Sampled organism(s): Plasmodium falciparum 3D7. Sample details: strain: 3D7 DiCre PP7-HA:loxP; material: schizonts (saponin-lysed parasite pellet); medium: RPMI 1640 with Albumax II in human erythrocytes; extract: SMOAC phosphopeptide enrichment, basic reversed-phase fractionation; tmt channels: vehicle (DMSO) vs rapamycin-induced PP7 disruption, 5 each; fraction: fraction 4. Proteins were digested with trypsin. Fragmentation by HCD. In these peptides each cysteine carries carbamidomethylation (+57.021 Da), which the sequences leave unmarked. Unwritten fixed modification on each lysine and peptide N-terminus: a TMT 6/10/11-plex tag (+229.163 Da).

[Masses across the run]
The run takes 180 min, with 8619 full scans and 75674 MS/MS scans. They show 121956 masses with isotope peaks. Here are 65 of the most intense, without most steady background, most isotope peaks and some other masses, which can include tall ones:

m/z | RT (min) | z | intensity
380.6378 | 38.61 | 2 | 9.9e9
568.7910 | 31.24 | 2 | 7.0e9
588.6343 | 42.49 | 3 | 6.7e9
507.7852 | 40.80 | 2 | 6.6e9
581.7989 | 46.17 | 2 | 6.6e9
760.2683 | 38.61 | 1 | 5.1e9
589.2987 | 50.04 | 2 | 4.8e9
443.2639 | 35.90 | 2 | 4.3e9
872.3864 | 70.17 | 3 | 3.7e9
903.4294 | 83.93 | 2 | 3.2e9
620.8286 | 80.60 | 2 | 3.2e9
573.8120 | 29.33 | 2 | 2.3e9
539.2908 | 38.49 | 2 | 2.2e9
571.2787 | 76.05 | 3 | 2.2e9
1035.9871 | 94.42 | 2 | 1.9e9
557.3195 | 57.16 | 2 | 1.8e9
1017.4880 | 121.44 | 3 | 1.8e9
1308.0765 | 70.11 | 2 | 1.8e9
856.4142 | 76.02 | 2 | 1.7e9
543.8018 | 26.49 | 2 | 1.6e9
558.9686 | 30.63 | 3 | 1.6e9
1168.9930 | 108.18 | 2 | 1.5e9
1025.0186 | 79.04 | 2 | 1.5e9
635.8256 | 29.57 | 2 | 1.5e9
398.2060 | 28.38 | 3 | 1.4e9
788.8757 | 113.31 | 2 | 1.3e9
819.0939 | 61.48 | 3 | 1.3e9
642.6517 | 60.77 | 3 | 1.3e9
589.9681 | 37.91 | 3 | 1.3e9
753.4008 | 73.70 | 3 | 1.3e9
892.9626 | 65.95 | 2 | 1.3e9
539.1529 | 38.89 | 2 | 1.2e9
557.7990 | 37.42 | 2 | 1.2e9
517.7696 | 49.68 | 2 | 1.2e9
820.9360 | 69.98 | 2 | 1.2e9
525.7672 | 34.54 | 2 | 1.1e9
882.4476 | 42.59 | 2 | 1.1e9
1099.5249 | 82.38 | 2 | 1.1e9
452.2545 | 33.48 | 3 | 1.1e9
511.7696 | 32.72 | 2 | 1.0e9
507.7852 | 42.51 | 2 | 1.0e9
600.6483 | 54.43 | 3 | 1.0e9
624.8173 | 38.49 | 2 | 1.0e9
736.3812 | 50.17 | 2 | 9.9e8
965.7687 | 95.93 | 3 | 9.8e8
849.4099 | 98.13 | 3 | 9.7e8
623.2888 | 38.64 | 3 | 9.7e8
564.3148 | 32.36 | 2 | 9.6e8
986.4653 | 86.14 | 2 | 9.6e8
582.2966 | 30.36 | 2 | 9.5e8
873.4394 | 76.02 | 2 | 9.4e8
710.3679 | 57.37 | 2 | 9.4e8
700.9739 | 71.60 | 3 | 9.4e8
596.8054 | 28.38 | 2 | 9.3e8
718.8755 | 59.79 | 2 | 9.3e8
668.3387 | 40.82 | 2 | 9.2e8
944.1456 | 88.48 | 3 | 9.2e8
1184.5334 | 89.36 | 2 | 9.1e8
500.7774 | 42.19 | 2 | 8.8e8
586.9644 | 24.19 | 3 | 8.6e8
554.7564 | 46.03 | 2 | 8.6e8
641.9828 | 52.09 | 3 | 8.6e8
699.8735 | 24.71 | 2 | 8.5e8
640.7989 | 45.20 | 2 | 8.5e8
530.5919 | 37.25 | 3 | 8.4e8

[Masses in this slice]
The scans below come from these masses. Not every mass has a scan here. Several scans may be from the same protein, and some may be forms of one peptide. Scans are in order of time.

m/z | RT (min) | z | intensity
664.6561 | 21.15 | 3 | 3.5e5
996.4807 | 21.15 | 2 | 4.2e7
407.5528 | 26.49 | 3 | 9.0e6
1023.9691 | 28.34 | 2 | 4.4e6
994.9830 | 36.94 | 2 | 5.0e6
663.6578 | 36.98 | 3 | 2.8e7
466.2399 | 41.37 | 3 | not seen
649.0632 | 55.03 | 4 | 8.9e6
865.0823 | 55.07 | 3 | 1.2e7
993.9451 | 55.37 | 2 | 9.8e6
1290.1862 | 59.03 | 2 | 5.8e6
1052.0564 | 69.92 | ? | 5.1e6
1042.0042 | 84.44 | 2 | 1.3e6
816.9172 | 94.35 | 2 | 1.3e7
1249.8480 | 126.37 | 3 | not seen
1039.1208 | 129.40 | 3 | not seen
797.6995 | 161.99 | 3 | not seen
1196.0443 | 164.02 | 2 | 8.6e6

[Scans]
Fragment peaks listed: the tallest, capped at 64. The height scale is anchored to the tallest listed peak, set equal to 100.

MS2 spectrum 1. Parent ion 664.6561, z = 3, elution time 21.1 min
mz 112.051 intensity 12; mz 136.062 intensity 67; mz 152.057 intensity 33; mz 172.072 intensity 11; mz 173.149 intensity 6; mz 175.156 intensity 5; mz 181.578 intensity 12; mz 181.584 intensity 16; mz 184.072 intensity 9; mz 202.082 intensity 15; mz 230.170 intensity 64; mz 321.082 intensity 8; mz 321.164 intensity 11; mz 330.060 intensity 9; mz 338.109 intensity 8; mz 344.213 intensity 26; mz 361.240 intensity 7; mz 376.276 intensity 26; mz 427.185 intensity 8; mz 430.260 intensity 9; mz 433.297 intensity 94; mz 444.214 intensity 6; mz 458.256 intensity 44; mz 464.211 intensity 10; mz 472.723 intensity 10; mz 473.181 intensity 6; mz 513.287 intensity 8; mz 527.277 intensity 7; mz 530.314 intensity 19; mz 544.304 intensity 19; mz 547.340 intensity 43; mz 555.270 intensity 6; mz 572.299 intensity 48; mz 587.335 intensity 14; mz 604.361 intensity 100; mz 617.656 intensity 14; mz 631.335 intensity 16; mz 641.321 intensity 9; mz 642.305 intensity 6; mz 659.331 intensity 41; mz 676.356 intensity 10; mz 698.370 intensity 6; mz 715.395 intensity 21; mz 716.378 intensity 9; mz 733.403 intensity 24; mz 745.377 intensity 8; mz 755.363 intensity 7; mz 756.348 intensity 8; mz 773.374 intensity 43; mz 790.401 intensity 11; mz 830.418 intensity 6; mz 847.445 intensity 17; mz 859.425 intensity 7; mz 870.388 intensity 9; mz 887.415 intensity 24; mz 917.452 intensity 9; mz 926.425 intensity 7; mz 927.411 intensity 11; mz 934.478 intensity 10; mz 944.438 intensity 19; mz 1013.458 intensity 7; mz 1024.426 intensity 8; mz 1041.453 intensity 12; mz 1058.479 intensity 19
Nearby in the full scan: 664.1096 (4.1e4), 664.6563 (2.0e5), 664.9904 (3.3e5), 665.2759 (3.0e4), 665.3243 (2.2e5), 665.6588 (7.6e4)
Sequences that fit:
- NNNSNNGNSNEGNGK	firm, 99%
From: Sodium-dependent phosphate transporter (PiT, Q7YUD6)
Assignments: 604.361 = y4, 433.297 = y2, 230.170 = intact tag, 572.299 = b3, 458.256 = b2, 547.340 = y3, 773.374 = b5, 659.331 = b4, 376.276 = y1, 344.213 = b1, 733.403 = y5, 887.415 = b6, 715.395 = y5-H2O, 944.438 = b7, 530.314 = y3-NH3, 1058.479 = b8, 544.304 = a3, 847.445 = y6, 631.335 = a4, 202.082 = int NS, 587.335 = y4-NH3, 1041.453 = b8-NH3, 927.411 = b7-NH3, 172.072 = int NG, 934.478 = y7, 184.072 = int NS-H2O, 716.378 = y5-NH3, 870.388 = b6-NH3, 917.452 = y7-NH3, 430.260 = a2, 641.321 = b4-H2O, 745.377 = a5, 756.348 = b5-NH3, 859.425 = a6, 755.363 = b5-H2O, 926.425 = b7-H2O, 830.418 = y6-NH3, 642.305 = b4-NH3, 555.270 = b3-NH3

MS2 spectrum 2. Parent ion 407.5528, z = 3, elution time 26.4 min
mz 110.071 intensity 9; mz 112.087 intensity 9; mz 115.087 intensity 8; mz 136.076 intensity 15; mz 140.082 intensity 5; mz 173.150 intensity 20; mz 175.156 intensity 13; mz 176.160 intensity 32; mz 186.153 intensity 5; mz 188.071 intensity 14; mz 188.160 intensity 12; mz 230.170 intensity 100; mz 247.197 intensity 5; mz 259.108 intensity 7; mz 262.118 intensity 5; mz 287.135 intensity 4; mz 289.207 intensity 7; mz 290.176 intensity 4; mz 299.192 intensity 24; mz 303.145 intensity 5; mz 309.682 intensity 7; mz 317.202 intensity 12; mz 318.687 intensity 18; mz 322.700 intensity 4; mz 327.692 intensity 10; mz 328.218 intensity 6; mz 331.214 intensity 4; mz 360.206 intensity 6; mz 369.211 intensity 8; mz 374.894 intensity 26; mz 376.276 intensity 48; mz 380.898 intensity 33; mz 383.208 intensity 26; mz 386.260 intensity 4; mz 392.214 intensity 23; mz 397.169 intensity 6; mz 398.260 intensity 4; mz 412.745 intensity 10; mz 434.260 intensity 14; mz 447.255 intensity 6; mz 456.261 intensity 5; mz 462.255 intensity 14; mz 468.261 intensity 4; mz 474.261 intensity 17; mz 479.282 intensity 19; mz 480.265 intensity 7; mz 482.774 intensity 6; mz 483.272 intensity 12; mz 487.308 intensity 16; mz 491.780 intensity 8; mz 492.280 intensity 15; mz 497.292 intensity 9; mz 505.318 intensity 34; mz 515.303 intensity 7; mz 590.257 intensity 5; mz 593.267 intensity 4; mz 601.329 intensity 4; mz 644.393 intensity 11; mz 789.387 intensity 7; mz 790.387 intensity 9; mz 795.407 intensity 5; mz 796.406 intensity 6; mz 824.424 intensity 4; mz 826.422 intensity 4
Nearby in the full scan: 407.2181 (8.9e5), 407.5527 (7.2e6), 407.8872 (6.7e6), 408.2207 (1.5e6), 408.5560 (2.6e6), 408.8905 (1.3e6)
Sequences that fit: no peptide assigned

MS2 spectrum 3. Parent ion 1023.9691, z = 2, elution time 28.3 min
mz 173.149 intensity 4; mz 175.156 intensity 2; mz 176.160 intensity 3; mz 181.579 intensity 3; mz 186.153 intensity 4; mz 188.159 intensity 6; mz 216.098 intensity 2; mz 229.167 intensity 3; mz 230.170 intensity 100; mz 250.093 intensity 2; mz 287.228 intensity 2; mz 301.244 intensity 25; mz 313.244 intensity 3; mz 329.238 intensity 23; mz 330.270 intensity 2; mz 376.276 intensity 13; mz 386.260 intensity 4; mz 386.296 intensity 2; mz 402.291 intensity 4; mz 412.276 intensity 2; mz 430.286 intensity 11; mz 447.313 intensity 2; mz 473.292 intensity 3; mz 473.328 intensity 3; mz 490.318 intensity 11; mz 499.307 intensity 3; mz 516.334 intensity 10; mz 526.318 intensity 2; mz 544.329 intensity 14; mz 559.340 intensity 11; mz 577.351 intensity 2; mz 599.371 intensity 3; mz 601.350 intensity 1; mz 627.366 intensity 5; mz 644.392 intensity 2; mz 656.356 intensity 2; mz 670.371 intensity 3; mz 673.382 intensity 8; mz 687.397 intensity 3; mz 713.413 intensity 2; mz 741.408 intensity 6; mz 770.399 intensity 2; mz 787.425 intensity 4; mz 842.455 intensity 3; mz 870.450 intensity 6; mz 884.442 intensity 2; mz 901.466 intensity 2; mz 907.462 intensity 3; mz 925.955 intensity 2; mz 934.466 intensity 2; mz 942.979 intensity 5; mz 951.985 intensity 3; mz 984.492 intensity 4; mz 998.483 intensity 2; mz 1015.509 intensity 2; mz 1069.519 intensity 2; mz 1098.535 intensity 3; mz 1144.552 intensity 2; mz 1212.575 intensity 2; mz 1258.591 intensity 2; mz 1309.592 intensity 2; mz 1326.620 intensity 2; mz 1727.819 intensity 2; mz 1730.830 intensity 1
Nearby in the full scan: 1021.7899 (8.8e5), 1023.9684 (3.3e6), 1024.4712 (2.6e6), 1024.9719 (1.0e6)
Sequences that fit:
- VTNM[+15.9949]NENNNNS[+79.9663]NK	firm, 99%
From: Sodium-dependent phosphate transporter (PiT, Q7YUD6)
Assignments: 230.170 = intact tag, 301.244 = a1, 329.238 = b1, 544.329 = b3, 376.276 = y1, 559.340 = y3-H3PO4, 490.318 = y2, 430.286 = b2, 516.334 = a3, 673.382 = y4-H3PO4, 870.450 = b6-CH4SO, 741.408 = b5-CH4SO, 627.366 = b4-CH4SO, 787.425 = y5-H3PO4, 984.492 = b7-CH4SO, 402.291 = a2, 1098.535 = b8-CH4SO, 473.292 = y2-NH3, 901.466 = y6-H3PO4, 1144.552 = y8-H3PO4, 1015.509 = y7-H3PO4, 526.318 = b3-H2O, 412.276 = b2-H2O, 216.098 = int TN, 1326.620 = b10-CH4SO, 1212.575 = b9-CH4SO

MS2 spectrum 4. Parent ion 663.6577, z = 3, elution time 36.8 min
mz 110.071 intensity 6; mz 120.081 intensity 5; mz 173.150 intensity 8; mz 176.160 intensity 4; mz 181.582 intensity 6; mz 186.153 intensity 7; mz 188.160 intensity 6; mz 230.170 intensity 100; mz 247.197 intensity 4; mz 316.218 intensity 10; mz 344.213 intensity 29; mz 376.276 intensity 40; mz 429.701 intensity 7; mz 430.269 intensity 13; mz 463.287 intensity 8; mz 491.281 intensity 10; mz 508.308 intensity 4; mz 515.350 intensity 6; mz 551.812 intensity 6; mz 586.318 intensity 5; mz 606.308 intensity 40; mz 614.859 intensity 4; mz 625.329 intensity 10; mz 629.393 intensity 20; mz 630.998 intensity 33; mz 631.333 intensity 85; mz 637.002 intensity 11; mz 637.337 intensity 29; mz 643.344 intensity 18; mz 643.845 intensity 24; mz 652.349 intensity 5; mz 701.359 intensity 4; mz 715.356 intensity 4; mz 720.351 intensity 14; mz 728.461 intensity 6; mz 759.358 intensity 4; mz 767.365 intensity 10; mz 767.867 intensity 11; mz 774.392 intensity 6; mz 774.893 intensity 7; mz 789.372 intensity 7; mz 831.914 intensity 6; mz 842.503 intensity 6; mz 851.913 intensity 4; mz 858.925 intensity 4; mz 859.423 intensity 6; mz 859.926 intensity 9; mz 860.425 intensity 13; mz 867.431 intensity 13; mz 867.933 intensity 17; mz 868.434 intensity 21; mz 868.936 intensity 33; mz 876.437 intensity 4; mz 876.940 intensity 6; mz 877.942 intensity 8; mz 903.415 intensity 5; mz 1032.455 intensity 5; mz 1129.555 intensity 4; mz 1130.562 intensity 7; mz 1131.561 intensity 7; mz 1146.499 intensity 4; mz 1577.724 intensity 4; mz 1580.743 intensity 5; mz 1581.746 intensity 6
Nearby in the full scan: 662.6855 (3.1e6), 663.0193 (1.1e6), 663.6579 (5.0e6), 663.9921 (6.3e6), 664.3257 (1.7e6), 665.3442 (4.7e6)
Sequences that fit:
- NFDNS[+79.9663]NENVNRK	firm, 99%
From: Uncharacterized protein (PF3D7_0625200, C6KT88)
Assignments: 230.170 = intact tag, 606.308 = b3, 376.276 = y1, 630.998 = precursor-H3PO4+++, 344.213 = b1, 643.845 = y9-H3PO4++ isotope, 629.393 = y3-NH3, 643.344 = y9-H3PO4++, 720.351 = b4, 430.269 = y5++, 491.281 = b2, 316.218 = a1, 463.287 = a2, 774.893 = y11-H3PO4++ isotope, 789.372 = b5-H3PO4, 515.350 = y2-NH3, 551.812 = y7++, 728.461 = y4-NH3, 842.503 = y5-NH3, 774.392 = y11-H3PO4++, 903.415 = b6-H3PO4, 120.081 = immonium F, 586.318 = y8-H3PO4++, 1032.455 = b7-H3PO4, 1146.499 = b8-H3PO4

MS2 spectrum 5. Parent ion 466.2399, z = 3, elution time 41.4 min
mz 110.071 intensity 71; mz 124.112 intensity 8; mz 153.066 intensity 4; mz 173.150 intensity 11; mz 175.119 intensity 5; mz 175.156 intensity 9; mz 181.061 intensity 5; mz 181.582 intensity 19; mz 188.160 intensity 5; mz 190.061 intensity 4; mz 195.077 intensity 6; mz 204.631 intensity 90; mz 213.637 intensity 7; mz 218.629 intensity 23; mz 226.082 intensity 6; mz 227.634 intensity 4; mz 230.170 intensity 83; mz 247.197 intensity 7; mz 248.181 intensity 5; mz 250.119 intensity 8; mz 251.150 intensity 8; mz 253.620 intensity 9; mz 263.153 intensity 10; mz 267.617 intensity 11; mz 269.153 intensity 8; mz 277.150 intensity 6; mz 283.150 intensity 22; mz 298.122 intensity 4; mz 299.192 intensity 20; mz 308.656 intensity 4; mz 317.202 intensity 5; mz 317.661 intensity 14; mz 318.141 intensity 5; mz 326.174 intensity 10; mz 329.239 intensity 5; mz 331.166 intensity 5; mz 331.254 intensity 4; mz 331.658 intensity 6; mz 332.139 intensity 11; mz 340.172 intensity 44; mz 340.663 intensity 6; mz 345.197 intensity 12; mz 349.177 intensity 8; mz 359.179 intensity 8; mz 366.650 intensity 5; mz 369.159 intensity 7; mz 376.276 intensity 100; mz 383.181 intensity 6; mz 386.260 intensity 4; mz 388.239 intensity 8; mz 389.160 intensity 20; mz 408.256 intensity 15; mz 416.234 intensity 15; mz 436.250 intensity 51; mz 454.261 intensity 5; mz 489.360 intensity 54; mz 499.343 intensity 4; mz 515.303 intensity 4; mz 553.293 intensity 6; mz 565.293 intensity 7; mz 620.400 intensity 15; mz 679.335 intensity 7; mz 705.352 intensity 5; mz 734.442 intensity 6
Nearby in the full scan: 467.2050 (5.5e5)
Sequences that fit:
- S[+79.9663]HENMLK	firm, 99%
From: Sodium-dependent phosphate transporter (PiT, Q7YUD6)
Assignments: 376.276 = y1, 230.170 = intact tag, 110.071 = immonium H, 489.360 = y2, 436.250 = b2-H3PO4, 340.172 = b4-H3PO4++, 218.629 = b2-H3PO4++, 283.150 = b3-H3PO4++, 389.160 = b4++, 620.400 = y3, 267.617 = b2++, 332.139 = b3++, 565.293 = b3-H3PO4, 679.335 = b4-H3PO4, 734.442 = y4

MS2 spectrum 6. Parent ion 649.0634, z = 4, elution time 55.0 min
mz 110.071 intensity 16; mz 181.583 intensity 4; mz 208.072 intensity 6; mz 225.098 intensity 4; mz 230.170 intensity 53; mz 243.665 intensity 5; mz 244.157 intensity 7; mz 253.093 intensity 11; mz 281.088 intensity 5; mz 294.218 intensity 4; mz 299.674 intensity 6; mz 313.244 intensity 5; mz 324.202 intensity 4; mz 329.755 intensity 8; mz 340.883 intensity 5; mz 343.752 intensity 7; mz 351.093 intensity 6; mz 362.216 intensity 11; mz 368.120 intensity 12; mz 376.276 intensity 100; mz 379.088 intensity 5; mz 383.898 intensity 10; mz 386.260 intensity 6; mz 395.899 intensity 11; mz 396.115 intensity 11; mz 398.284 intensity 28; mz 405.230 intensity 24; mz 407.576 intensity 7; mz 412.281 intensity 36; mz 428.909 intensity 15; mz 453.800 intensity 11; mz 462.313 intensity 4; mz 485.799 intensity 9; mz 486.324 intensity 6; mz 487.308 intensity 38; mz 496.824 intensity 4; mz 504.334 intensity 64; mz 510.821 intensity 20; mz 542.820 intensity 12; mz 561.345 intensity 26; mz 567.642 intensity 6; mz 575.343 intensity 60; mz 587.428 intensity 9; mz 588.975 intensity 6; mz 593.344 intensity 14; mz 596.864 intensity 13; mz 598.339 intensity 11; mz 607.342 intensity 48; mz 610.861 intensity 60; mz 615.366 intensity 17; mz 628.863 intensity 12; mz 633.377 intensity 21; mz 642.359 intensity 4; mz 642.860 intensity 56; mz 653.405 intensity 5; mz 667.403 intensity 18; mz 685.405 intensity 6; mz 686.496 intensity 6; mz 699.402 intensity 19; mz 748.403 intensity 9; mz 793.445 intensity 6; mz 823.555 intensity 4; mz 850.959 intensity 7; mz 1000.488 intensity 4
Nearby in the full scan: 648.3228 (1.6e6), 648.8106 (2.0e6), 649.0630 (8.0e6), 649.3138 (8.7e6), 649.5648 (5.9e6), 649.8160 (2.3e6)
Sequences that fit:
- KVHM[+15.9949]NEALS[+79.9663]S[+79.9663]NDEQK	firm, 99%
From: Uncharacterized protein (PF3D7_0625200, C6KT88)
Assignments: 376.276 = y1, 504.334 = y2, 642.860 = b7++, 230.170 = intact tag, 607.342 = b6++, 487.308 = y2-NH3, 412.281 = b3++, 405.230 = b6+++, 633.377 = y3, 699.402 = b8++, 615.366 = y3-H2O, 110.071 = immonium H, 428.909 = b7+++, 542.820 = b5++, 253.093 = int LS[+79.9663]-CO, 362.216 = b5+++, 598.339 = b6-H2O++, 485.799 = b4++, 748.403 = y4, 587.428 = b1, 343.752 = b2++, 244.157 = y2-NH3++, 486.324 = y2-H2O, 686.496 = b2, 281.088 = int LS[+79.9663], 823.555 = b3, 294.218 = b1++, 324.202 = b4+++

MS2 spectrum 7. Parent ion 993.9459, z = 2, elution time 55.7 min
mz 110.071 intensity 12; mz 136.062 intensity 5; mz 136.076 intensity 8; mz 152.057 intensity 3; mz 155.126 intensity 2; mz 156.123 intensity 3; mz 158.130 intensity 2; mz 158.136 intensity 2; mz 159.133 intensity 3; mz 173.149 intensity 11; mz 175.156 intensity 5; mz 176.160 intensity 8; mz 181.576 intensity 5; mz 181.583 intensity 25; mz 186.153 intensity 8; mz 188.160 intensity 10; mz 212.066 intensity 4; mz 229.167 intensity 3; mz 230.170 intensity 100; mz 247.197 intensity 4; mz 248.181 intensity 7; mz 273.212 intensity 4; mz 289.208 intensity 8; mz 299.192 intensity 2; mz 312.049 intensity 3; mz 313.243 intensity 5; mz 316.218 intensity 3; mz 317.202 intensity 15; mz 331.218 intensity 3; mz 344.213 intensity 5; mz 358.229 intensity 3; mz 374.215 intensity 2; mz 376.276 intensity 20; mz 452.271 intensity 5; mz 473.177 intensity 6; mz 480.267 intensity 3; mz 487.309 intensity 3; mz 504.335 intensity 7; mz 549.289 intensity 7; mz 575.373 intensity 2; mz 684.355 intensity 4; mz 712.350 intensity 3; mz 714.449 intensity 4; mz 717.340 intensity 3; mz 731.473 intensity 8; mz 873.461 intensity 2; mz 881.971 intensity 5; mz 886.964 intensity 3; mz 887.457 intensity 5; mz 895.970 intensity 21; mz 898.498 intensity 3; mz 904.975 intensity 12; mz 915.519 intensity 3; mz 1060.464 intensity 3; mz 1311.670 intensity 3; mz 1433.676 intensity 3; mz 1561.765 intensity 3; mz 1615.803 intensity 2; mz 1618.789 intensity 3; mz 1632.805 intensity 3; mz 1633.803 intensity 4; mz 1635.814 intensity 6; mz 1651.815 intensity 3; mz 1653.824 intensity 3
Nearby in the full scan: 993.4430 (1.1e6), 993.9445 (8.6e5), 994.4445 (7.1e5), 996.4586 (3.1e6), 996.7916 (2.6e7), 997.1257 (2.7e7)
Sequences that fit: no confident match

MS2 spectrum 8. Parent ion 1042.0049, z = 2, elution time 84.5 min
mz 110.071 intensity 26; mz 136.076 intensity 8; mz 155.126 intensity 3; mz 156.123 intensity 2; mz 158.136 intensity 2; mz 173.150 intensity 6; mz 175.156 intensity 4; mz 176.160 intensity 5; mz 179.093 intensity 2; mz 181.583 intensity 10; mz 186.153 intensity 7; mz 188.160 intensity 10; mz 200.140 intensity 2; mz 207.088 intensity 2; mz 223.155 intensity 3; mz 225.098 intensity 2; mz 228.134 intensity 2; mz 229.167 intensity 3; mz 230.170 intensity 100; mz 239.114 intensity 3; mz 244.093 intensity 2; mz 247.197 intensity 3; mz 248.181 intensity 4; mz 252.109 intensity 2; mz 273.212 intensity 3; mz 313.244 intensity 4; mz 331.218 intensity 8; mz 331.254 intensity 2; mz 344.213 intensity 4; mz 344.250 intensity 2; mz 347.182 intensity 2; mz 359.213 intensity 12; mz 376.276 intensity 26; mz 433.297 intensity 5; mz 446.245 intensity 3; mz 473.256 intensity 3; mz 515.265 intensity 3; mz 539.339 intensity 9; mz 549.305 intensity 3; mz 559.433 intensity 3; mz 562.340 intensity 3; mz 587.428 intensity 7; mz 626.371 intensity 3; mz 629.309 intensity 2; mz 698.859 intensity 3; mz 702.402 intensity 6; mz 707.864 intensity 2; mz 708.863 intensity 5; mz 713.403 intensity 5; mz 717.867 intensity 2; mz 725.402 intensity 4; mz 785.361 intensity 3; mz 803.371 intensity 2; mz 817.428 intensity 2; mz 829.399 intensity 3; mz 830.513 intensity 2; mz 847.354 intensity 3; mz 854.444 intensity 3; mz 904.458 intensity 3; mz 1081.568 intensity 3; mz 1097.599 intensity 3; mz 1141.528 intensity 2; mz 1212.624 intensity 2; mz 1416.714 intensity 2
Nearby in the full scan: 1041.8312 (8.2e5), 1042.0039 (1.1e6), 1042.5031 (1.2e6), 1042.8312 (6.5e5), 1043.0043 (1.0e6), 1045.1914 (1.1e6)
Sequences that fit:
- ESS[+79.9663]NSSINELSSYK	tentative, 50%
- ESSNS[+79.9663]SINELSSYK	speculative, 30%
- ESSNSS[+79.9663]INELSSYK	speculative, 20%
Too few site-determining ions to place the modification firmly.
From: Plasmodium RESA N-terminal domain-containing protein (PF3D7_1016500, Q8IJN2)
Assignments for the first candidate: 230.170 = intact tag, 376.276 = y1, 359.213 = b1, 539.339 = y2, 331.218 = a1, 136.076 = immonium Y, 713.403 = y4, 515.265 = b3-H3PO4, 626.371 = y3, 446.245 = b2, 629.309 = b4-H3PO4, 803.371 = b6-H3PO4

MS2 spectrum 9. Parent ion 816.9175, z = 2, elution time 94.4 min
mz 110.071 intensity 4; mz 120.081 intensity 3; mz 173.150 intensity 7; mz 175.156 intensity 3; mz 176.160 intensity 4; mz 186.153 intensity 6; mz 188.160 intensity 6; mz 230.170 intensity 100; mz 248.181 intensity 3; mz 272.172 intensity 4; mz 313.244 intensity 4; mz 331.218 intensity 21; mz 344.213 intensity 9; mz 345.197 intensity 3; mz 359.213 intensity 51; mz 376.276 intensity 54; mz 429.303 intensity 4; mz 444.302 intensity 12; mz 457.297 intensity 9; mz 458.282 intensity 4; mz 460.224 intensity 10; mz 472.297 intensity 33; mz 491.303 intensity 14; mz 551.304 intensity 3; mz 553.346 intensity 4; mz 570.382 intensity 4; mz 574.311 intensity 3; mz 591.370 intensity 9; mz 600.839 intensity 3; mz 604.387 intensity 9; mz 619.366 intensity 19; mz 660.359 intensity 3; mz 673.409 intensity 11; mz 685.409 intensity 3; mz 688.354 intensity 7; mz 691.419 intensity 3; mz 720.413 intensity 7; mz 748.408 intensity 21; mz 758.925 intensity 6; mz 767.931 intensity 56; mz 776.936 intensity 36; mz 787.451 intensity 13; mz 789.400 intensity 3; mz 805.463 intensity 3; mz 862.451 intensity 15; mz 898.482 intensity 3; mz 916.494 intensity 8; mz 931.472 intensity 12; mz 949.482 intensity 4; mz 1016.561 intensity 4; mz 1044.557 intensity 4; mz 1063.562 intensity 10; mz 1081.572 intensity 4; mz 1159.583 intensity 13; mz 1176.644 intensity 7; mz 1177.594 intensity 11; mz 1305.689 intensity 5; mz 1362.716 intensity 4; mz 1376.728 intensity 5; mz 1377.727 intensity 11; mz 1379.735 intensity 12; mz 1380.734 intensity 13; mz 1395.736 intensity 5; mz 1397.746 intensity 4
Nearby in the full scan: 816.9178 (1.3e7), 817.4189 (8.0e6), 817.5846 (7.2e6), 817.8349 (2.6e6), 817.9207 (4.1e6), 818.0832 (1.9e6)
Sequences that fit:
- ELFENS[+79.9663]IDK	firm, 99%
From: Uncharacterized protein (PF3D7_0625200, C6KT88)
Assignments: 230.170 = intact tag, 767.931 = precursor-H3PO4++, 376.276 = y1, 359.213 = b1, 472.297 = b2, 748.408 = b4, 331.218 = a1, 619.366 = b3, 862.451 = b5, 491.303 = y2, 1159.583 = b8-H3PO4, 787.451 = y5-H3PO4, 444.302 = a2, 931.472 = b6-H3PO4, 673.409 = y4-H3PO4, 1063.562 = y7-H3PO4, 604.387 = y3, 591.370 = a3, 916.494 = y6-H3PO4, 720.413 = a4, 1176.644 = y8-H3PO4, 1044.557 = b7-H3PO4, 120.081 = immonium F

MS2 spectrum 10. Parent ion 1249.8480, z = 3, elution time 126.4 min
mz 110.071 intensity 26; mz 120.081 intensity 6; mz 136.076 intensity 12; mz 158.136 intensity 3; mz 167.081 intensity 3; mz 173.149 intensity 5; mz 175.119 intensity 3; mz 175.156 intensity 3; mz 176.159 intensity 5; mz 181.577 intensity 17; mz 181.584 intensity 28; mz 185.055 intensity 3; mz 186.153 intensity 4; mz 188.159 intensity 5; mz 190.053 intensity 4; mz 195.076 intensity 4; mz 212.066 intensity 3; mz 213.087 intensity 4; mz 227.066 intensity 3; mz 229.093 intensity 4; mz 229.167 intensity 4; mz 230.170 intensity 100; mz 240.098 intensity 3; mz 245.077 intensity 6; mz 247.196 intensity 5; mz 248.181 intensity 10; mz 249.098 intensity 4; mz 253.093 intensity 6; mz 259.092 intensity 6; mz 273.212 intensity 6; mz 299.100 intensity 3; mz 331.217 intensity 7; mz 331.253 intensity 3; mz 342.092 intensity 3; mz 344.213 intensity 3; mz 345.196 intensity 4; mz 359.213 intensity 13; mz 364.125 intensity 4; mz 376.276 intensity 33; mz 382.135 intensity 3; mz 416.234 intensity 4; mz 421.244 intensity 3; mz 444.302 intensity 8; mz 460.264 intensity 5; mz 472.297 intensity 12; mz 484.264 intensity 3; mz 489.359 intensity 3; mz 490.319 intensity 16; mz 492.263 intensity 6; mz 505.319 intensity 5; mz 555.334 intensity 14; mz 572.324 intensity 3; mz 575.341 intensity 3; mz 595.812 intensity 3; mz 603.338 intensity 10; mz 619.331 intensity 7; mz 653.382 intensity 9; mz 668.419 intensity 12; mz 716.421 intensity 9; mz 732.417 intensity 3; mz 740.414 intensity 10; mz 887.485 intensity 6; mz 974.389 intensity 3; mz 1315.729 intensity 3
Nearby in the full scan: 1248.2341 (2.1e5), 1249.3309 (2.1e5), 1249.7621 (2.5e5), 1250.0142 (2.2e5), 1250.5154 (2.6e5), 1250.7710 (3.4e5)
Sequences that fit: no confident match

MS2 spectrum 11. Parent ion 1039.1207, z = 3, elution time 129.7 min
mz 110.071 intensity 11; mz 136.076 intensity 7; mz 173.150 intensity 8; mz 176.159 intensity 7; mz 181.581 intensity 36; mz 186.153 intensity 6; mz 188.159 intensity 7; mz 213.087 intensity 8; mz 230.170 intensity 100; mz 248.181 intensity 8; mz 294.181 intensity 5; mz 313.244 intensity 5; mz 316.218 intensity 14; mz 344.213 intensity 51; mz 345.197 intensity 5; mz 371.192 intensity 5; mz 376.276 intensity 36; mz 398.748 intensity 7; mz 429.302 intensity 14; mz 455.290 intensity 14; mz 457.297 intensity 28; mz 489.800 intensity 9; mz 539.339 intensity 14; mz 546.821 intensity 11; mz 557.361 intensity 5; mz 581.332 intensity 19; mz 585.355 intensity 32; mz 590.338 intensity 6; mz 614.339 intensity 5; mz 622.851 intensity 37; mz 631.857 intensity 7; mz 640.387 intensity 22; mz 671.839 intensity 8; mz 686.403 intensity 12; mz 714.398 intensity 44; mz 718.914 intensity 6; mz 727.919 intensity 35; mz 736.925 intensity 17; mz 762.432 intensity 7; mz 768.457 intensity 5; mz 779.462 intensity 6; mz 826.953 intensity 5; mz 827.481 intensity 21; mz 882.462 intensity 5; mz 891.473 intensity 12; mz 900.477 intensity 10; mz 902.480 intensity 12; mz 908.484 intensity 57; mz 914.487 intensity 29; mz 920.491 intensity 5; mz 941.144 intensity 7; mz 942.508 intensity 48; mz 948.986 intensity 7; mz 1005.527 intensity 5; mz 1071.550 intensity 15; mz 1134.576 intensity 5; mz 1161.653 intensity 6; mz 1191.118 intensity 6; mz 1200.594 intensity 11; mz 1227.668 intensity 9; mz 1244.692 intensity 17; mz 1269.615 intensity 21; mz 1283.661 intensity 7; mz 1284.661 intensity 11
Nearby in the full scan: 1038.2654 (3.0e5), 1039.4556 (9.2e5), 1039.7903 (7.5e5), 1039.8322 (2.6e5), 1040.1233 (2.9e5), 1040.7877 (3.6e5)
Sequences that fit: no peptide assigned

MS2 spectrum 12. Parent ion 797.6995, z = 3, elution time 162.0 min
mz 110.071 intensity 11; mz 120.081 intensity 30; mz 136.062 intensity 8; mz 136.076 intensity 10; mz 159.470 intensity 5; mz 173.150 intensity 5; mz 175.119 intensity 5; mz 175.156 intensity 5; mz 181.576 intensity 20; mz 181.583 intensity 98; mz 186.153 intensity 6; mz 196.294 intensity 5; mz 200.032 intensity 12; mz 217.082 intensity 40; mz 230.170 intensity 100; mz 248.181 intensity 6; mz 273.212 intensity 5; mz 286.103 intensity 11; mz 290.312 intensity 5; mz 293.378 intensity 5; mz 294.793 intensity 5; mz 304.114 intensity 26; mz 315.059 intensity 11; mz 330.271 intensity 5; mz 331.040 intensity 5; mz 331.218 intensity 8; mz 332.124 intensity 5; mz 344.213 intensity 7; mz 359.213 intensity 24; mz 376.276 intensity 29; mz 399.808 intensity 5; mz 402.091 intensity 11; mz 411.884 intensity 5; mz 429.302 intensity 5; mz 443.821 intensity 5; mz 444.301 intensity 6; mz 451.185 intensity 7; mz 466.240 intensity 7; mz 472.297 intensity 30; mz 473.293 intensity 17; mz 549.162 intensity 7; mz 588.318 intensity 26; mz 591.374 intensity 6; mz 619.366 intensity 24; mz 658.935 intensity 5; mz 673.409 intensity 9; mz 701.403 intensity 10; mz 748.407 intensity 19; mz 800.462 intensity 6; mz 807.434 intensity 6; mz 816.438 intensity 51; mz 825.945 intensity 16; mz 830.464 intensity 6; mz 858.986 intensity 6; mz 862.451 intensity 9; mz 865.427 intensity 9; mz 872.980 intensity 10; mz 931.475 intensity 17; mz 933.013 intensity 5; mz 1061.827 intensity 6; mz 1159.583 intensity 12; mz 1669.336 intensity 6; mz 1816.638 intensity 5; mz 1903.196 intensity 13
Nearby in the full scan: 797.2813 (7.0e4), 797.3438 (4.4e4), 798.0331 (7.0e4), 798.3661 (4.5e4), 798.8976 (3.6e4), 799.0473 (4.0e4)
Relative to scan 9, the neutral mass is about 758.26 Da heavier. Recurring here: scan 9's b1, b2, b3, b4 and b5.
Sequences that fit:
- ELFENS[+79.9663]IDKDIFSDT[+79.9663]	good, 90%
- ELFENS[+79.9663]IDKDIFS[+79.9663]DT	speculative, 5%
Too few site-determining ions to place the modification firmly.
From: Uncharacterized protein (PF3D7_0625200, C6KT88)
Assignments for the first candidate: 230.170 = intact tag, 816.438 = b10-H3PO4++, 217.082 = y2-H3PO4, 120.081 = immonium F, 472.297 = b2, 304.114 = y3-H3PO4, 588.318 = int DKD, 359.213 = b1, 619.366 = b3, 748.407 = b4, 931.475 = b6-H3PO4, 473.293 = int DK, 200.032 = y1, 1159.583 = b8-H3PO4, 402.091 = y3, 315.059 = y2, 701.403 = int IDKD, 872.980 = b11-H3PO4++, 862.451 = b5, 865.427 = b10++, 331.218 = a1, 451.185 = y4-H3PO4, 549.162 = y4, 591.374 = a3, 444.301 = a2

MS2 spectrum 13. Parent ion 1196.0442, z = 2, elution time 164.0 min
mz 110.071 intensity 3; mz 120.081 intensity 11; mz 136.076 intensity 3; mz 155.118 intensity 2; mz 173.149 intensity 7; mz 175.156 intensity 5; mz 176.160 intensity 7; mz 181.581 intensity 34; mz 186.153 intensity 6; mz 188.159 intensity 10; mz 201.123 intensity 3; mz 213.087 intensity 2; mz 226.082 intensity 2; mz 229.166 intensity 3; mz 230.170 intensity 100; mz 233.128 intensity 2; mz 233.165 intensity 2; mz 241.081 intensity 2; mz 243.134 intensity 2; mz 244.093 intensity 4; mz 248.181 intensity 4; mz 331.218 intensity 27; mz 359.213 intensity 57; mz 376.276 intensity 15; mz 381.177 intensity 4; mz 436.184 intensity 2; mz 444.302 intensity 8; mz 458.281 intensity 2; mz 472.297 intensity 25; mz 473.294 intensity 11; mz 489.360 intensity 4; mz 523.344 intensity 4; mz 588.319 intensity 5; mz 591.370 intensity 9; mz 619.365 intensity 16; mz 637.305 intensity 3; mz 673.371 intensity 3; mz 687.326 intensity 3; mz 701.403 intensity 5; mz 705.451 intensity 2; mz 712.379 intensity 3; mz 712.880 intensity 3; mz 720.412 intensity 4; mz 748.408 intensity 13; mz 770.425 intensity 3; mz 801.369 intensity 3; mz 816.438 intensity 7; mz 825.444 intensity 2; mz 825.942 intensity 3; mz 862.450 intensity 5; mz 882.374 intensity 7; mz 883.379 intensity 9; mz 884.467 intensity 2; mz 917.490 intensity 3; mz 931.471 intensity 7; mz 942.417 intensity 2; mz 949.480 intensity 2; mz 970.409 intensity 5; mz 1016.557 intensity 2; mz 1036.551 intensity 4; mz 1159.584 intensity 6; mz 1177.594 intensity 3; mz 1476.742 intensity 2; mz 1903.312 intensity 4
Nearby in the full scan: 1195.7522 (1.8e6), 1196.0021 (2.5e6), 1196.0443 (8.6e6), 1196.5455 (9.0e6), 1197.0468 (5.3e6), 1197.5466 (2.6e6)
Same neutral mass as scan 12, in a different charge state, but 2 min later. A modification may sit on another residue here, which would move the fragments between the two sites. Shared peaks include scan 12's b1, b2, b3, b4 and b5.
Sequences that fit:
- ELFENS[+79.9663]IDKDIFS[+79.9663]DT	tentative, 55%
- ELFENS[+79.9663]IDKDIFSDT[+79.9663]	speculative, 25%
- ELFENSIDKDIFS[+79.9663]DT[+79.9663]	speculative, 15%
Too few site-determining ions to place the modification firmly.
From: Uncharacterized protein (PF3D7_0625200, C6KT88)
Assignments for the first candidate: 230.170 = intact tag, 359.213 = b1, 331.218 = a1, 472.297 = b2, 619.365 = b3, 748.408 = b4, 120.081 = immonium F, 591.370 = a3, 444.302 = a2, 931.471 = b6-H3PO4, 816.438 = b10-H3PO4++, 1159.584 = b8-H3PO4, 588.319 = int DKD, 862.450 = b5, 701.403 = int IDKD, 720.412 = a4, 1036.551 = y7-H3PO4

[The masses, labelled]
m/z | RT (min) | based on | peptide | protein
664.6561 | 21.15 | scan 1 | NNNSNNGNSNEGNGK | PiT
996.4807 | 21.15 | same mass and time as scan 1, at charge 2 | NNNSNNGNSNEGNGK | PiT
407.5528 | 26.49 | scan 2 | unknown | -
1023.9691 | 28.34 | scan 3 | VTNM[+15.9949]NENNNNS[+79.9663]NK | PiT
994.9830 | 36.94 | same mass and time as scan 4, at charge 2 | NFDNS[+79.9663]NENVNRK | Uncharacterized protein (C6KT88)
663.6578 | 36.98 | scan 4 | NFDNS[+79.9663]NENVNRK | Uncharacterized protein (C6KT88)
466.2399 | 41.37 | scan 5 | S[+79.9663]HENMLK | PiT
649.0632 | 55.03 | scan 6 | KVHM[+15.9949]NEALS[+79.9663]S[+79.9663]NDEQK | Uncharacterized protein (C6KT88)
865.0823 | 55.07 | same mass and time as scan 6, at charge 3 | KVHM[+15.9949]NEALS[+79.9663]S[+79.9663]NDEQK | Uncharacterized protein (C6KT88)
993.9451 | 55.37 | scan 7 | unknown | -
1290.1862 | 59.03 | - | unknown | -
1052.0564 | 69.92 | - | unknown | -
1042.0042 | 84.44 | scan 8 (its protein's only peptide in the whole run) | ESS[+79.9663]NSSINELSSYK (site uncertain) | Plasmodium RESA N-terminal domain-containing protein (Q8IJN2) (rests on one peptide)
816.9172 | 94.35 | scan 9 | ELFENS[+79.9663]IDK | Uncharacterized protein (C6KT88)
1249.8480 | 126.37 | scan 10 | unknown | -
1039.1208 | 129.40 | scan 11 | unknown | -
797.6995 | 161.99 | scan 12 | ELFENS[+79.9663]IDKDIFSDT[+79.9663] (site uncertain) | Uncharacterized protein (C6KT88)
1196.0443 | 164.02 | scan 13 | ELFENS[+79.9663]IDKDIFS[+79.9663]DT (site uncertain) | Uncharacterized protein (C6KT88)

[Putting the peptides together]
- Scans 1, 3 and 5: 3 peptides of Sodium-dependent phosphate transporter (PiT, Q7YUD6). These scans cover residues 379-385, 391-403 and 422-436 of its 669 residues.
- Scans 4, 6, 9, 12 and 13: 4 peptides of Uncharacterized protein (PF3D7_0625200, C6KT88). These scans cover residues 88-99, 339-353 and 371-385 of its 385 residues.